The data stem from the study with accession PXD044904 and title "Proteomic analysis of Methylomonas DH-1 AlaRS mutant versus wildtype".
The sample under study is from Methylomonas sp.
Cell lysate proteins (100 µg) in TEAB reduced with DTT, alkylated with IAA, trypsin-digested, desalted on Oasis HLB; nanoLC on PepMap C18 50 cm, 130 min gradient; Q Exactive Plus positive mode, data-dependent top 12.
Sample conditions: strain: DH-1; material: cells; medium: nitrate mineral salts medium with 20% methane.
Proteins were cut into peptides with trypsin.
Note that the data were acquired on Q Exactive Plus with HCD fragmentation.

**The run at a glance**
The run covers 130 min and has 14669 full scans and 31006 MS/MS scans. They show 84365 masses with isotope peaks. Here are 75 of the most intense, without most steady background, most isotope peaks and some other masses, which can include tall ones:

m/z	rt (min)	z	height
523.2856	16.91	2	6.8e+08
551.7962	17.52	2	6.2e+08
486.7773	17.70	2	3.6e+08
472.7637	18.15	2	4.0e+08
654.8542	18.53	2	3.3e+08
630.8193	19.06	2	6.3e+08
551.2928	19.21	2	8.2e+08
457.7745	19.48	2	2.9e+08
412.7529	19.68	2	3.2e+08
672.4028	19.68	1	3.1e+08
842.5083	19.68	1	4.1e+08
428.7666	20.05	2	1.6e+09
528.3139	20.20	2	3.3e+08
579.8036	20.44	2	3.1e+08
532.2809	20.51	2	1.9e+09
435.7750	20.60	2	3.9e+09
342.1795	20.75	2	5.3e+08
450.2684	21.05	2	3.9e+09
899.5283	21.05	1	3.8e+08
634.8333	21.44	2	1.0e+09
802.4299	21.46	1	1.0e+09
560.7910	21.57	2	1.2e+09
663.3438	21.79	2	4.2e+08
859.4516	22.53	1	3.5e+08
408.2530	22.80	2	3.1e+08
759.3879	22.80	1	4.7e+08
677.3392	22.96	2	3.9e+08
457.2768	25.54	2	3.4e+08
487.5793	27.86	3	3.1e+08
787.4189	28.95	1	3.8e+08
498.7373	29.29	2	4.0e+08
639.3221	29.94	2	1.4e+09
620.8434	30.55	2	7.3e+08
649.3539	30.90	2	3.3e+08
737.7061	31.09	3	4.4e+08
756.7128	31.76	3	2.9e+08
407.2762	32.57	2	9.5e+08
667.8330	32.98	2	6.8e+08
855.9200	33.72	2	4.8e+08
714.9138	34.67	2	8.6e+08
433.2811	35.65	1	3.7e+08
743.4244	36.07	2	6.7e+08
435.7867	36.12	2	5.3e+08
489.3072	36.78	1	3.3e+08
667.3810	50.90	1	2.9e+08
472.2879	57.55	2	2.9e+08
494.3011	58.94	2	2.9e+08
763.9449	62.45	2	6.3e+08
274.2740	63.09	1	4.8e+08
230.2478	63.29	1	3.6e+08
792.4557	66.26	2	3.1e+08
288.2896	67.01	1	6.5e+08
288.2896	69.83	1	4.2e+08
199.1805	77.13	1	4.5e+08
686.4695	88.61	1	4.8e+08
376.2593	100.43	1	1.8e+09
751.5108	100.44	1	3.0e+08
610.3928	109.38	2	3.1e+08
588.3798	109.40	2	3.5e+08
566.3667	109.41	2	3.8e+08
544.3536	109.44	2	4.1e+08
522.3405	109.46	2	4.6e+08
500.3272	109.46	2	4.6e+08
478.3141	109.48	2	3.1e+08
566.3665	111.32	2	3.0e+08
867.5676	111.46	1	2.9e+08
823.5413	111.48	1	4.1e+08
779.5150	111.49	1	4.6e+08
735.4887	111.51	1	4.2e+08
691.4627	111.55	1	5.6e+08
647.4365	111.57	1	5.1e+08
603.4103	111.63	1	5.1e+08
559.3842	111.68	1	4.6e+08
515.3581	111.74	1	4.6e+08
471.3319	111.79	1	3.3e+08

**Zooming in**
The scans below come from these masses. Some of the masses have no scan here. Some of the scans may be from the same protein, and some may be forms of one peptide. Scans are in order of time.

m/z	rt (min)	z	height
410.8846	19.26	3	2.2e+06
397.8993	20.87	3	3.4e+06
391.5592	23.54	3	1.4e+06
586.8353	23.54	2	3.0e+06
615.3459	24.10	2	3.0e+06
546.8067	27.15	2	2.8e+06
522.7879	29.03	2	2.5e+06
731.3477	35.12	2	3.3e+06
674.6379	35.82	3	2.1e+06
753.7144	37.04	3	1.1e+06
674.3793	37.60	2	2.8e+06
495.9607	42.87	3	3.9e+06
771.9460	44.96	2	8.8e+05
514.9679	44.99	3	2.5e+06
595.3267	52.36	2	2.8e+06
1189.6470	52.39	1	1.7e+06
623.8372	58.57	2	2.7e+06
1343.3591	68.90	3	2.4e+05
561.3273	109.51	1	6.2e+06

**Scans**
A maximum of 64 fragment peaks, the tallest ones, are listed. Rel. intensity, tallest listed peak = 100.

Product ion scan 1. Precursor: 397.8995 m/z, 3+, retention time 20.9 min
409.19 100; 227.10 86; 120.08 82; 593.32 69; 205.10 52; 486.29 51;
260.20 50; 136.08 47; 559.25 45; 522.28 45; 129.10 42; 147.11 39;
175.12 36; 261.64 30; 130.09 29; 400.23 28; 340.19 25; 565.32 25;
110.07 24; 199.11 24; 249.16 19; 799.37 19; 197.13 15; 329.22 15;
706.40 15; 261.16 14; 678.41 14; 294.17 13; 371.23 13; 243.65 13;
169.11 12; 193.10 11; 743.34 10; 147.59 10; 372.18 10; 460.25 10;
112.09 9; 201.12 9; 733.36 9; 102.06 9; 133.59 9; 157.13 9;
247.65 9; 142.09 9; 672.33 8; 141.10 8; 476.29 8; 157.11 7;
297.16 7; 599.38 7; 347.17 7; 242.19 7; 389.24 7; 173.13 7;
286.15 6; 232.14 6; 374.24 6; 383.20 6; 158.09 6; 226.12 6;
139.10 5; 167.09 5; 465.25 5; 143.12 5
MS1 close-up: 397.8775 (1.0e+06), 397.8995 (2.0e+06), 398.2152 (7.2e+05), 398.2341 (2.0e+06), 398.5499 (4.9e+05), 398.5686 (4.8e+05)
Ion assignments: b(3) at 409.19, PE internal at 227.10, b(5) at 593.32, b(3)(2+) at 205.10, y(4) at 486.29, y(2) at 260.20, b(4) at 522.28, y(1)-18 at 129.10, y(1) at 147.11, b(4)(2+) at 261.64, y(1)-17 at 130.09, LPE internal at 340.19, a(5) at 565.32, Imm-H at 110.07, PE-28 internal at 199.11, b(6) at 706.40, b(2) at 294.17, y(3)-18 at 371.23, y(4)(2+) at 243.65, b(2)(2+) at 147.59, Imm-R-17 at 112.09, Imm-E at 102.06, b(5)(2+) at 297.16, y(5) at 599.38, y(2)-18 at 242.19, y(3) at 389.24
Interpretation: RHDLALPEIK
Probability: 99%

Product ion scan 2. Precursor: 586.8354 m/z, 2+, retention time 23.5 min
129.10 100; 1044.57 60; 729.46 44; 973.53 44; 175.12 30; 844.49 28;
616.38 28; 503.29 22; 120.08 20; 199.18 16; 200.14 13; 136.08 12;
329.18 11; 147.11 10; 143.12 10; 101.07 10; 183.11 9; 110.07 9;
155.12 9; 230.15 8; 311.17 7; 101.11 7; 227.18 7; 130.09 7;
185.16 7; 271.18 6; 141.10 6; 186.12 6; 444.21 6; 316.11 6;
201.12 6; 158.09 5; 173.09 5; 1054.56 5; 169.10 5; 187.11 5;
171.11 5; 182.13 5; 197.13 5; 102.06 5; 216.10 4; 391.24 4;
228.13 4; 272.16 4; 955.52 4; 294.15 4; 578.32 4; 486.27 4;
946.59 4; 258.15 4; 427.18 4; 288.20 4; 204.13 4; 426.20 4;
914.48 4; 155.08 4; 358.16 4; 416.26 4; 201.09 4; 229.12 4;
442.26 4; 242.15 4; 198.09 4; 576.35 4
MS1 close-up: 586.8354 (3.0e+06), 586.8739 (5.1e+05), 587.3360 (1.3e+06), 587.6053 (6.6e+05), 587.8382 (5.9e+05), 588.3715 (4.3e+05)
Ion assignments: y(9) at 1044.57, y(6) at 729.46, y(8) at 973.53, y(1) at 175.12, y(7) at 844.49, y(5) at 616.38, y(4) at 503.29, LL-28 internal at 199.18, b(2) at 200.14, b(3) at 329.18, Imm-Q at 101.07, b(2)-17 at 183.11, b(3)-18 at 311.17, a(1) at 101.11, LL internal at 227.18, y(2)-17 at 271.18, b(4) at 444.21, AED internal at 316.11, LS internal at 201.12, y(1)-17 at 158.09, AE-28 internal at 173.09, b(2)-18 at 182.13, Imm-E at 102.06, SQ internal at 216.10, y(8)-18 at 955.52, p-17(2+) at 578.32, y(4)-17 at 486.27, b(4)-17 at 427.18, y(2) at 288.20, b(4)-18 at 426.20, EDL internal at 358.16, y(3) at 416.26, AE internal at 201.09, DL internal at 229.12, LLSQ internal at 442.26, QL internal at 242.15, SQ-18 internal at 198.09
Interpretation: KAEDLLSQLR
Probability: 99%

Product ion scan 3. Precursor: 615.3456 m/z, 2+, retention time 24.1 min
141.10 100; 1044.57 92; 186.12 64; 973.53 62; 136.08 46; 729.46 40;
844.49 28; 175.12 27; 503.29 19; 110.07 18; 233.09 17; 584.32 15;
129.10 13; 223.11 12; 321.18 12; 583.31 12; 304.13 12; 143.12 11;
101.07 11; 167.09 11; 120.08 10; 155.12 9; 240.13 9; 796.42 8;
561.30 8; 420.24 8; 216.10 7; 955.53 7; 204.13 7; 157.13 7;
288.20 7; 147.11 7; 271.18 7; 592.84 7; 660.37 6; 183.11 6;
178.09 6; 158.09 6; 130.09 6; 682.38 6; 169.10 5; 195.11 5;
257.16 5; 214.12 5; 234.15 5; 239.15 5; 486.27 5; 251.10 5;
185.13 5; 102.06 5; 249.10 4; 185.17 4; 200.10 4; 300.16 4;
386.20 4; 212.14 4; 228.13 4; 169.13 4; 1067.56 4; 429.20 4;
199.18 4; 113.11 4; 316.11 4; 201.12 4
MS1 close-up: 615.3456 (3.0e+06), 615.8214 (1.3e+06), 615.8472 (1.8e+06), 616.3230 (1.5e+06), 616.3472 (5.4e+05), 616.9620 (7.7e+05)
Against scan 2, the neutral mass is about 57.02 Da heavier. Recurring here: that scan's y(1), y(2), y(4), y(6), y(7), y(8) and y(9). Moved by the same mass: that scan's b(2) to 257.16, b(3) to 386.20.
Ion assignments: y(9) at 1044.57, b(1) at 186.12, y(8) at 973.53, y(6) at 729.46, y(7) at 844.49, y(1) at 175.12, y(4) at 503.29, Imm-Q at 101.07, b(2)-17 at 240.13, b(7)-18 at 796.42, SQ internal at 216.10, y(8)-18 at 955.53, y(2) at 288.20, y(2)-17 at 271.18, LS-18 internal at 183.11, y(1)-17 at 158.09, b(2) at 257.16, b(2)-18 at 239.15, y(4)-17 at 486.27, Imm-E at 102.06, b(3) at 386.20, AEDL internal at 429.20, AED internal at 316.11, LS internal at 201.12
Interpretation: (+57.02)-KAEDLLSQLR
Probability: 85%
Competing matches: K(+57.02)AEDLLSQLR, 5%
The peaks do not settle the modification site.

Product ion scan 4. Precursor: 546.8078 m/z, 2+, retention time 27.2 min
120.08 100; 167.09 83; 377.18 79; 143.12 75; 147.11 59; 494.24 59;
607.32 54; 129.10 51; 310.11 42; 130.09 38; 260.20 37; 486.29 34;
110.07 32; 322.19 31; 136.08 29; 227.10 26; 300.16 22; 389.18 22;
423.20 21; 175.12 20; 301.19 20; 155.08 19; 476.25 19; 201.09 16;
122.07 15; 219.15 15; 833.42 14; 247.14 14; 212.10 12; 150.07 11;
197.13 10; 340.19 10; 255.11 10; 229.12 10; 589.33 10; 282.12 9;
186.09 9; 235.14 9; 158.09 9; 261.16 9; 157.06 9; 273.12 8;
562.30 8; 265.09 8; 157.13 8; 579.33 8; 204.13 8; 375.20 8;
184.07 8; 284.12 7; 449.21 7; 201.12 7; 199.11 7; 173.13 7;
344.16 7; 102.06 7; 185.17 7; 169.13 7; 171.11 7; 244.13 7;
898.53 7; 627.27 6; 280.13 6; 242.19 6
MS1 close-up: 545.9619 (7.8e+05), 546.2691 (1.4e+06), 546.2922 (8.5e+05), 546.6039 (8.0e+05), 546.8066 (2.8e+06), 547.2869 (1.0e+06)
Relative to scan 1, the neutral mass is about 99.08 Da lighter. Recurring here: that scan's y(1), y(2) and y(4). Moved by the same mass: that scan's b(3) to 310.11 (b(2) here), b(4) to 423.20 (b(3) here), b(5) to 494.24 (b(4) here), b(6) to 607.32 (b(5) here).
Ion assignments: a(1) at 167.09, y(1) at 147.11, b(4) at 494.24, b(5) at 607.32, y(1)-18 at 129.10, b(2) at 310.11, y(1)-17 at 130.09, y(2) at 260.20, y(4) at 486.29, Imm-H at 110.07, DLA internal at 300.16, b(3) at 423.20, b(7) at 833.42, LPE internal at 340.19, a(2) at 282.12, a(5) at 579.33, Imm-E at 102.06, y(8) at 898.53, y(2)-18 at 242.19
Interpretation: (+57.02)-HDLALPEIK
Probability: 65%
Competing matches: H(+57.02)DLALPEIK, 25%
The peaks do not settle the modification site.

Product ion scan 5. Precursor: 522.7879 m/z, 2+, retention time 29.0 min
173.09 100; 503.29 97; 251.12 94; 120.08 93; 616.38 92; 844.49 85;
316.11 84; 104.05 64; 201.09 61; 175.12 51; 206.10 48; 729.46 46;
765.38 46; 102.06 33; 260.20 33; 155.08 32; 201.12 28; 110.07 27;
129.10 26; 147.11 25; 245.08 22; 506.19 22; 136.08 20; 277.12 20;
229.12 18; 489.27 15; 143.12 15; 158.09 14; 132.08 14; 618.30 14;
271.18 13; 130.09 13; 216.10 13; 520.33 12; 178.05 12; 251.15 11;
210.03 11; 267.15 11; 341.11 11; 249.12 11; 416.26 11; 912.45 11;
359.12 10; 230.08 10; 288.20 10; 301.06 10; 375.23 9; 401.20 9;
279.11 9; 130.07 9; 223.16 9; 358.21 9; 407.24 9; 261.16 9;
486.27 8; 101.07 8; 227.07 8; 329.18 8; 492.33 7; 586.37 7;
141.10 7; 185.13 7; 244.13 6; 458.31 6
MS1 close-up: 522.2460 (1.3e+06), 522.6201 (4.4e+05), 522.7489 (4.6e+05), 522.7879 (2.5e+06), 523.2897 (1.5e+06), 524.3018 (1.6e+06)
Against scan 2, this peptide measures about 128.10 Da lighter. The peaks in common include scan 2's y(1), y(2), y(3), y(4), y(5), y(6) and y(7). Moved by the same mass: that scan's b(3) to 201.09 (b(2) here), b(4) to 316.11 (b(3) here).
Ion assignments: a(2) at 173.09, y(4) at 503.29, y(5) at 616.38, y(7) at 844.49, b(3) at 316.11, b(2) at 201.09, y(1) at 175.12, y(6) at 729.46, Imm-E at 102.06, LS internal at 201.12, ED internal at 245.08, DL internal at 229.12, y(1)-17 at 158.09, y(2)-17 at 271.18, SQ internal at 216.10, y(3) at 416.26, y(2) at 288.20, y(4)-17 at 486.27, Imm-Q at 101.07, ED-18 internal at 227.07, LSQ internal at 329.18
Interpretation: AEDLLSQLR
Probability: 99%

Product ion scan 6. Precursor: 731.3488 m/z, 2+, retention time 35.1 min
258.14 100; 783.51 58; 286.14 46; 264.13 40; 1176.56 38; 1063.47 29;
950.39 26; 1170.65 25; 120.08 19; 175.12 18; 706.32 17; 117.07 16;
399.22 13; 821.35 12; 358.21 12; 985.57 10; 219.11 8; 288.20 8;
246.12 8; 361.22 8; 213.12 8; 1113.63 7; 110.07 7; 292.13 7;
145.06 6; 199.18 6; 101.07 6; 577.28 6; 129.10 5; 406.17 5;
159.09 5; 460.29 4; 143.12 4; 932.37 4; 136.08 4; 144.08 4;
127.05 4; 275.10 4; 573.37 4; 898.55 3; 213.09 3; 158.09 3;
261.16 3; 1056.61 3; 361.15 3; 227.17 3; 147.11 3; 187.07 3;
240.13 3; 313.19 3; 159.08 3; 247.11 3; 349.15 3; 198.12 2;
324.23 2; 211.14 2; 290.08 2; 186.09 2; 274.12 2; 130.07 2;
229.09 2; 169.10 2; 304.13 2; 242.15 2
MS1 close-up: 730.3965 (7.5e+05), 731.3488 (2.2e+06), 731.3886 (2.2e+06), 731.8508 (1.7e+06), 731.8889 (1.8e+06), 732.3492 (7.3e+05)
Ion assignments: a(2) at 258.14, b(2) at 286.14, y(9) at 1176.56, y(8) at 1063.47, y(7) at 950.39, y(1) at 175.12, y(5) at 706.32, b(3) at 399.22, y(6) at 821.35, y(2) at 288.20, a(1) at 145.06, IL-28 internal at 199.18, y(4) at 577.28, y(7)-18 at 932.37, y(1)-17 at 158.09, IL internal at 227.17, EC(+57.02) internal at 290.08
Interpretation: (+57.02)-DILIEDEC(+57.02)ELR
Probability: 55%
Competing matches: D(+57.02)ILIEDEC(+57.02)ELR, 10%; other, 35%
The peaks do not settle the modification site.

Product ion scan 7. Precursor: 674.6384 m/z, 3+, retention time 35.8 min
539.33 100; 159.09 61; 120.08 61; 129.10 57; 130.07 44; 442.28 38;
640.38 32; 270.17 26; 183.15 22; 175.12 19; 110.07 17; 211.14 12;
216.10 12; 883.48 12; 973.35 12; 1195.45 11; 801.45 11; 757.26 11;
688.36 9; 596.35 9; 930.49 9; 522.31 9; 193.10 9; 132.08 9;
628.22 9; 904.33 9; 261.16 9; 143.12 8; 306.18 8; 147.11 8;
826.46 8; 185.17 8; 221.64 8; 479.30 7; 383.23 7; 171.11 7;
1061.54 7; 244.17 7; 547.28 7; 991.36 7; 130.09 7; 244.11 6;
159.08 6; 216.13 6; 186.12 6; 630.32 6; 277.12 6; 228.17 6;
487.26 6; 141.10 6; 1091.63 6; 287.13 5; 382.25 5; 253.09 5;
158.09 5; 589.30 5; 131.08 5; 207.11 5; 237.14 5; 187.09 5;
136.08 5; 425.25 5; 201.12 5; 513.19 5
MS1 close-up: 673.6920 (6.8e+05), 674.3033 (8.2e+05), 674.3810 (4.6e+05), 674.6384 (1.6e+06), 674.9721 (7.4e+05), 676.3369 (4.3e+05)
Ion assignments: y(5) at 539.33, Imm-W at 159.09, Imm-F at 120.08, y(4) at 442.28, y(6) at 640.38, y(5)(2+) at 270.17, PL-28 internal at 183.15, y(1) at 175.12, Imm-H at 110.07, PL internal at 211.14, y(8) at 883.48, b(9)-18 at 973.35, b(11) at 1195.45, b(7) at 757.26, y(5)-17 at 522.31, b(6) at 628.22, b(8) at 904.33, LG-28 internal at 143.12, y(7) at 826.46, y(4)(2+) at 221.64, LG internal at 171.11, b(9) at 991.36, GW internal at 244.11, EF internal at 277.12, HD internal at 253.09, y(1)-17 at 158.09, y(4)-17 at 425.25, b(5) at 513.19
Interpretation: AC(+57.02)GSHDEFSFGWTPPLGR as its M+1 isotope
Probability: 99%

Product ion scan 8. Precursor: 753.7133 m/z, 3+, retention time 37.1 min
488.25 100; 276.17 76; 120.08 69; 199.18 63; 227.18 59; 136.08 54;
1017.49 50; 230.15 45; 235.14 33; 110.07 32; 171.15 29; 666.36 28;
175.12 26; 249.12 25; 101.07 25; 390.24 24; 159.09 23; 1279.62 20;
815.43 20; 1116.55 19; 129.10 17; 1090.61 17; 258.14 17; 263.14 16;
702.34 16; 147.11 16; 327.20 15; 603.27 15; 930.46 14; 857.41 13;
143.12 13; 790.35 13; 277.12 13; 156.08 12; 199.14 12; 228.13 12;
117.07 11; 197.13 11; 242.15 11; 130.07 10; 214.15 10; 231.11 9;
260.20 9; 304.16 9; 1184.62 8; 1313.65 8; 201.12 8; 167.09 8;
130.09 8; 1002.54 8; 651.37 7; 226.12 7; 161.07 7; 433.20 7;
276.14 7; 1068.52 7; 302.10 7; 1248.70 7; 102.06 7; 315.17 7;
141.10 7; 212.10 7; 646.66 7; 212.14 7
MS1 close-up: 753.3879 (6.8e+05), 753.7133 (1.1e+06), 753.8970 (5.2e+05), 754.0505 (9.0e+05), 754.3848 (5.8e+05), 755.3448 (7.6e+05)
Ion assignments: none
Interpretation: no peptide assigned

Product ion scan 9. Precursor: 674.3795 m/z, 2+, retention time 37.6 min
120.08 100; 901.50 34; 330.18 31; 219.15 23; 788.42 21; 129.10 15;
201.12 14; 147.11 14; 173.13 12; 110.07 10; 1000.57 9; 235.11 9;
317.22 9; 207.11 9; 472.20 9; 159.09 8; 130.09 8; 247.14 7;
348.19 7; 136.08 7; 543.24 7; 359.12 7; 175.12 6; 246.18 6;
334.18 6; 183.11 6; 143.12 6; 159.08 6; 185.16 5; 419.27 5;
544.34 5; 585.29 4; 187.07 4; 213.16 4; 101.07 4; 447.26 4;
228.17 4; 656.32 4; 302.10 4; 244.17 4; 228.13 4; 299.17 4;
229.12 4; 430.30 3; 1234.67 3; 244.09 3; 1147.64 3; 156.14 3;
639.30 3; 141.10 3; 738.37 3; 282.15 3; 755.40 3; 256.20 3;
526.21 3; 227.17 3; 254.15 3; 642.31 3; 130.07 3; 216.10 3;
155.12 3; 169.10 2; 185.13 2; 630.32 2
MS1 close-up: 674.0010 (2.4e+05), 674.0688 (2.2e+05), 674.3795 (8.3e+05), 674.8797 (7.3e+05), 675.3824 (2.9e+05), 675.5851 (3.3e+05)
Ion assignments: Imm-F at 120.08, y(8) at 901.50, b(3)-18 at 330.18, FV-28 internal at 219.15, y(7) at 788.42, y(1)-18 at 129.10, b(2) at 201.12, y(1) at 147.11, a(2) at 173.13, y(9) at 1000.57, SF internal at 235.11, y(3) at 317.22, SF-28 internal at 207.11, LDEN internal at 472.20, y(1)-17 at 130.09, FV internal at 247.14, b(3) at 348.19, DEN internal at 359.12, y(2) at 246.18, SFV internal at 334.18, b(2)-18 at 183.11, VL-28 internal at 185.16, a(4) at 419.27, y(5) at 544.34, VL internal at 213.16, b(4) at 447.26, y(2)-18 at 228.17, NL internal at 228.13, NLA internal at 299.17, LD internal at 229.12, y(4) at 430.30, y(11) at 1234.67, EN internal at 244.09, y(10) at 1147.64, EN-28 internal at 216.10, LA internal at 185.13
Interpretation: LSFVLDENLAVK
Probability: 65%
Competing matches: ISFVLDENLAVK, 35%
Leucine and isoleucine cannot be told apart here.

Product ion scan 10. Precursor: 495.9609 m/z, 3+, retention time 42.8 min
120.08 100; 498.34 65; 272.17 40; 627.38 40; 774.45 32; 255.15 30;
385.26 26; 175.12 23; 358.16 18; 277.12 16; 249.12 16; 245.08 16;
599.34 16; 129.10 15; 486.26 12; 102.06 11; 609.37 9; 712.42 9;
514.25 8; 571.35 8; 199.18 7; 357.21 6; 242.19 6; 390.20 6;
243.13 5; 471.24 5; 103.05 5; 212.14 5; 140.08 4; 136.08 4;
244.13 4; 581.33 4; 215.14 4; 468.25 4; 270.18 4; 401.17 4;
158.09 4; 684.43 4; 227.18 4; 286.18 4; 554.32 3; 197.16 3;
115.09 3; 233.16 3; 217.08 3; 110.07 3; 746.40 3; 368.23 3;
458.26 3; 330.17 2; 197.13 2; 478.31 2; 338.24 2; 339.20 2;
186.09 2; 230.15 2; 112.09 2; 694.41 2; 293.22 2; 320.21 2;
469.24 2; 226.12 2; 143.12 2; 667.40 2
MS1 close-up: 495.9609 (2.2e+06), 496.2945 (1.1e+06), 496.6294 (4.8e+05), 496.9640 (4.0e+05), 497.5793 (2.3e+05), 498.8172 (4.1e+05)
Ion assignments: Imm-F at 120.08, y(4) at 498.34, y(2) at 272.17, y(5) at 627.38, y(6) at 774.45, y(2)-17 at 255.15, y(3) at 385.26, y(1) at 175.12, DEL internal at 358.16, FE internal at 277.12, FE-28 internal at 249.12, DE internal at 245.08, b(5) at 599.34, b(4) at 486.26, Imm-E at 102.06, y(5)-18 at 609.37, b(6) at 712.42, a(5) at 571.35, LI-28 internal at 199.18, b(3) at 357.21, b(2) at 242.19, IFE internal at 390.20, EL internal at 243.13, DELI internal at 471.24, KD internal at 244.13, b(5)-18 at 581.33, EL-28 internal at 215.14, b(4)-18 at 468.25, y(1)-17 at 158.09, a(6) at 684.43, LI internal at 227.18, DE-28 internal at 217.08, y(3)-17 at 368.23, a(4) at 458.26, b(3)-18 at 339.20, Imm-R-17 at 112.09, b(6)-18 at 694.41
Interpretation: LKDELIFELLPR
Probability: 65%
Competing matches: IKDELIFELLPR, 35%
Leucine and isoleucine cannot be told apart here.

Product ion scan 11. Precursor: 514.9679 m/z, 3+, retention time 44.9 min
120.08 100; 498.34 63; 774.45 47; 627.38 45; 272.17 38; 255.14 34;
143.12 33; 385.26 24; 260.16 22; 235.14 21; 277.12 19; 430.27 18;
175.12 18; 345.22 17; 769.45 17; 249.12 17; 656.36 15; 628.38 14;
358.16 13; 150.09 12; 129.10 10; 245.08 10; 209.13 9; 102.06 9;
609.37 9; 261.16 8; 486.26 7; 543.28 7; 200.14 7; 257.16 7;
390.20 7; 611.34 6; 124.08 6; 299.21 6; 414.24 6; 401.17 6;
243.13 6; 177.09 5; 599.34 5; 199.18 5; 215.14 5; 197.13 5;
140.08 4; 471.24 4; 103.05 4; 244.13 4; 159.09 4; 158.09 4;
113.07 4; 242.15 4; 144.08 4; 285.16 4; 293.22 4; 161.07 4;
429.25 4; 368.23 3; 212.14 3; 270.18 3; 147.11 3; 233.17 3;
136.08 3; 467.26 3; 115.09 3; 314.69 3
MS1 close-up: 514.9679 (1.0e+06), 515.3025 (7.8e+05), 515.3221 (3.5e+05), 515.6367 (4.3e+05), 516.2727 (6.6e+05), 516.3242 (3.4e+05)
Ion assignments: Imm-F at 120.08, y(4) at 498.34, y(6) at 774.45, y(5) at 627.38, y(2) at 272.17, y(2)-17 at 255.14, a(1) at 143.12, y(3) at 385.26, FE internal at 277.12, y(1) at 175.12, b(6) at 769.45, FE-28 internal at 249.12, b(5) at 656.36, DEL internal at 358.16, DE internal at 245.08, Imm-E at 102.06, y(5)-18 at 609.37, IF internal at 261.16, KDEL internal at 486.26, b(4) at 543.28, IFE internal at 390.20, b(2) at 299.21, b(3) at 414.24, EL internal at 243.13, EL-28 internal at 215.14, DELI internal at 471.24, KD internal at 244.13, y(1)-17 at 158.09, y(3)-17 at 368.23, IF-28 internal at 233.17
Interpretation: (+57.02)-LKDELIFELLPR
Probability: 50%
Competing matches: (+57.02)-IKDELIFELLPR, 20%; other, 30%
Leucine and isoleucine cannot be told apart here.

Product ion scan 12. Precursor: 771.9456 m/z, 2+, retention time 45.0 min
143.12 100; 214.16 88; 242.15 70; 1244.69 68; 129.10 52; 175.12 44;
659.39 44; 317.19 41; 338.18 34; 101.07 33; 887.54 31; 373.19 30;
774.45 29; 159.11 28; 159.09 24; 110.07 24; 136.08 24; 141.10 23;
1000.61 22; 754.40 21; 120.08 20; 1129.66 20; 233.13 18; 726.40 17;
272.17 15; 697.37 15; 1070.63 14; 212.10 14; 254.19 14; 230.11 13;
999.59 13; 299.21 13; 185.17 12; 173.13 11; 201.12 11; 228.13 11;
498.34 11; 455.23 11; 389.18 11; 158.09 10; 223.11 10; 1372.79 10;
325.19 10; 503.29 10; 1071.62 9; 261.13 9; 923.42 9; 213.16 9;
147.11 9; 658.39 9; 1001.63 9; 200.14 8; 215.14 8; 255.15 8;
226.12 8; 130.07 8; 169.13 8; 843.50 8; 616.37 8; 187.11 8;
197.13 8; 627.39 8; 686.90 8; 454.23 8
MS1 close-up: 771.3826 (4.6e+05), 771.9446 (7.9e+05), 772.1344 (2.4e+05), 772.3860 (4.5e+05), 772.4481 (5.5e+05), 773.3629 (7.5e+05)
Ion assignments: a(1) at 143.12, y(10) at 1244.69, y(1) at 175.12, y(7) at 887.54, y(6) at 774.45, y(8) at 1000.61, Imm-F at 120.08, y(9) at 1129.66, y(2) at 272.17, b(2) at 299.21, y(4) at 498.34, y(1)-17 at 158.09, y(11) at 1372.79, ELIF internal at 503.29, y(2)-17 at 255.15, y(5) at 627.39, y(11)(2+) at 686.90
Interpretation: (+57.02)-LKDELIFELLPR
Probability: 60%
Competing matches: (+57.02)-IKDELIFELLPR, 25%
Leucine and isoleucine cannot be told apart here.

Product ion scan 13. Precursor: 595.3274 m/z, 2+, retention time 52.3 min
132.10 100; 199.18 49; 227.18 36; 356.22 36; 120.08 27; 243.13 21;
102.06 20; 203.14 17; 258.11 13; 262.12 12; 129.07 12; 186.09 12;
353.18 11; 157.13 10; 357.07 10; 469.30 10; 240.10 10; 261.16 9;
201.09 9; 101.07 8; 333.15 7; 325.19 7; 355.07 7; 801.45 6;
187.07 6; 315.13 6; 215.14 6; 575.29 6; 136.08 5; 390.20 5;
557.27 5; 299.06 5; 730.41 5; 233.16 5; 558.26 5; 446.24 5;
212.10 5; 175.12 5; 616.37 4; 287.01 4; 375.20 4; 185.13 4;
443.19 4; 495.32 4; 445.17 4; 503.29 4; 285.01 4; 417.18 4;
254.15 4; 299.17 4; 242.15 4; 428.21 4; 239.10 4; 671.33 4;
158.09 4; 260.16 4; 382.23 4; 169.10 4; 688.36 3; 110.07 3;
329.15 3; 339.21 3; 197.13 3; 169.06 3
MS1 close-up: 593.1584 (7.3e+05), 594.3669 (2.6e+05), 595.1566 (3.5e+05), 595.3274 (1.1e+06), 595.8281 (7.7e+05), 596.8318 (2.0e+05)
Ion assignments: y(1) at 132.10, a(2) at 199.18, b(2) at 227.18, b(3) at 356.22, Imm-F at 120.08, LE internal at 243.13, Imm-E at 102.06, y(2) at 203.14, AEG internal at 258.11, FN internal at 262.12, GA internal at 129.07, NA internal at 186.09, b(4) at 469.30, AEG-18 internal at 240.10, LF internal at 261.16, AE internal at 201.09, GA-28 internal at 101.07, FNA internal at 333.15, b(7) at 801.45, EG internal at 187.07, NAE internal at 315.13, LE-28 internal at 215.14, ELF internal at 390.20, b(6) at 730.41, LF-28 internal at 233.16, LFNA internal at 446.24, b(5) at 616.37, LFN internal at 375.20, y(2)-18 at 185.13, LELF internal at 503.29, y(3)-18 at 242.15, NA-28 internal at 158.09, y(3) at 260.16, AEGA internal at 329.15, EG-18 internal at 169.06
Interpretation: LLELFNAEGAI
Probability: 98%

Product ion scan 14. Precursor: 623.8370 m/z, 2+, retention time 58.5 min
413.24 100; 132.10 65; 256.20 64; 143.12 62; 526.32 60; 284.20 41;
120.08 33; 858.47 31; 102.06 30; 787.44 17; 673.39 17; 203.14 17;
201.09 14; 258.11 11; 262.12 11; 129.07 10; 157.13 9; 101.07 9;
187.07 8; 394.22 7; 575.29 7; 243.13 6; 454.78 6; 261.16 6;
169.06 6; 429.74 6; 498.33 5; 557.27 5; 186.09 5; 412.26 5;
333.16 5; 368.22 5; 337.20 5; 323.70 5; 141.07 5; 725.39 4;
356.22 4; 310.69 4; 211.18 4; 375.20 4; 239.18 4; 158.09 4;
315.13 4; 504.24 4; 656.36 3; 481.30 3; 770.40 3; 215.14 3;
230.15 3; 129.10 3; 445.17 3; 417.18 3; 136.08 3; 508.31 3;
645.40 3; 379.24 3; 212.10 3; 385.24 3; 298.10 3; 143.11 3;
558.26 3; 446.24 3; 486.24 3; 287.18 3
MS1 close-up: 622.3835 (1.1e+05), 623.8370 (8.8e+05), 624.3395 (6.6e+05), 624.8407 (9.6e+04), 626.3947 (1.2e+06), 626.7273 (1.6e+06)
Against scan 13, this peptide measures about 57.02 Da heavier. The peaks in common include scan 13's y(1) and y(2). Moved by the same mass: scan 13's b(2) to 284.20, b(3) to 413.24, b(4) to 526.32, b(5) to 673.39, b(6) to 787.44.
Ion assignments: b(3) at 413.24, y(1) at 132.10, a(2) at 256.20, a(1) at 143.12, b(4) at 526.32, b(2) at 284.20, Imm-F at 120.08, b(7) at 858.47, Imm-E at 102.06, b(6) at 787.44, b(5) at 673.39, y(2) at 203.14, AE internal at 201.09, AEG internal at 258.11, FN internal at 262.12, GA internal at 129.07, GA-28 internal at 101.07, EG internal at 187.07, LE internal at 243.13, LF internal at 261.16, EG-18 internal at 169.06, a(4) at 498.33, NA internal at 186.09, FNA internal at 333.16, LEL internal at 356.22, LFN internal at 375.20, NA-28 internal at 158.09, NAE internal at 315.13, ELFN internal at 504.24, LE-28 internal at 215.14, b(4)-18 at 508.31, a(5) at 645.40, a(3) at 385.24, LFNA internal at 446.24
Interpretation: (+57.02)-LLELFNAEGAI
Probability: 75%
Competing matches: other, 25%

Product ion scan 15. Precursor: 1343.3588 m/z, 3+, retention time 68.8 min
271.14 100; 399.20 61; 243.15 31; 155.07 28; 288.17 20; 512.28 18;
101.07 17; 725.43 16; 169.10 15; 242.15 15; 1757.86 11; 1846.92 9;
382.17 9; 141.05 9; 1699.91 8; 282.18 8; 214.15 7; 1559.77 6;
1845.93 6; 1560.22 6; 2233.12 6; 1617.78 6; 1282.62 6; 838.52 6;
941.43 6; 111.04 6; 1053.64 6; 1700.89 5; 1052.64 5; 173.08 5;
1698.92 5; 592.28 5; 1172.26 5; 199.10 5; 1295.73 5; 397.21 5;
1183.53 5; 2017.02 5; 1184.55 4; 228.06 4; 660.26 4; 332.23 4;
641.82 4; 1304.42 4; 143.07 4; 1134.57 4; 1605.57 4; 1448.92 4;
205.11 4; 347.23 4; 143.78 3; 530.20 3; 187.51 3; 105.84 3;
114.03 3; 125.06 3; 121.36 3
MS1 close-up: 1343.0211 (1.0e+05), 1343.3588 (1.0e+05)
Ion assignments: none
Interpretation: unassigned

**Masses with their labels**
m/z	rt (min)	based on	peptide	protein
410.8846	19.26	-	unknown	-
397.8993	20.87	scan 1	RHDLALPEIK	rdgC
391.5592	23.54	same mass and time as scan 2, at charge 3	KAEDLLSQLR	rdgC
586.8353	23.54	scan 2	KAEDLLSQLR	rdgC
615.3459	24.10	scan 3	(+57.02)-KAEDLLSQLR (site uncertain)	rdgC
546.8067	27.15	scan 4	(+57.02)-HDLALPEIK (site uncertain)	rdgC
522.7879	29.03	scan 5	AEDLLSQLR	rdgC
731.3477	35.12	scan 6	(+57.02)-DILIEDEC(+57.02)ELR (uncertain)	rdgC, if the peptide is right
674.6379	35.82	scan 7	AC(+57.02)GSHDEFSFGWTPPLGR as its M+1 isotope	rdgC
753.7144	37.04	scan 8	unknown	-
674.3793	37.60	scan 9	LSFVLDENLAVK (I or L uncertain)	rdgC
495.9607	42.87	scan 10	LKDELIFELLPR (I or L uncertain)	rdgC
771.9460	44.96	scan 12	(+57.02)-LKDELIFELLPR (I or L uncertain)	rdgC
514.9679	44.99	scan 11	(+57.02)-LKDELIFELLPR (uncertain)	rdgC, if the peptide is right
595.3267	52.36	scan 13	LLELFNAEGAI	rdgC
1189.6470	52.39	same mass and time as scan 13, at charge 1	LLELFNAEGAI	rdgC
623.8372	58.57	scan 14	(+57.02)-LLELFNAEGAI (uncertain)	rdgC, if the peptide is right
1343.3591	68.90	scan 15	unknown	-
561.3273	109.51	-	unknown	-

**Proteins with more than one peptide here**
- Scans 1, 2, 3, 4, 5, 7, 9, 10, 12 and 13: 8 peptides of Recombination-associated protein RdgC (rdgC, A0A177N9N7, Methylomonas koyamae). These scans cover residues 33-50, 106-117, 145-154, 210-219, 239-250 and 292-302 of its 302 residues. Scans 6, 11 and 14 may belong here too.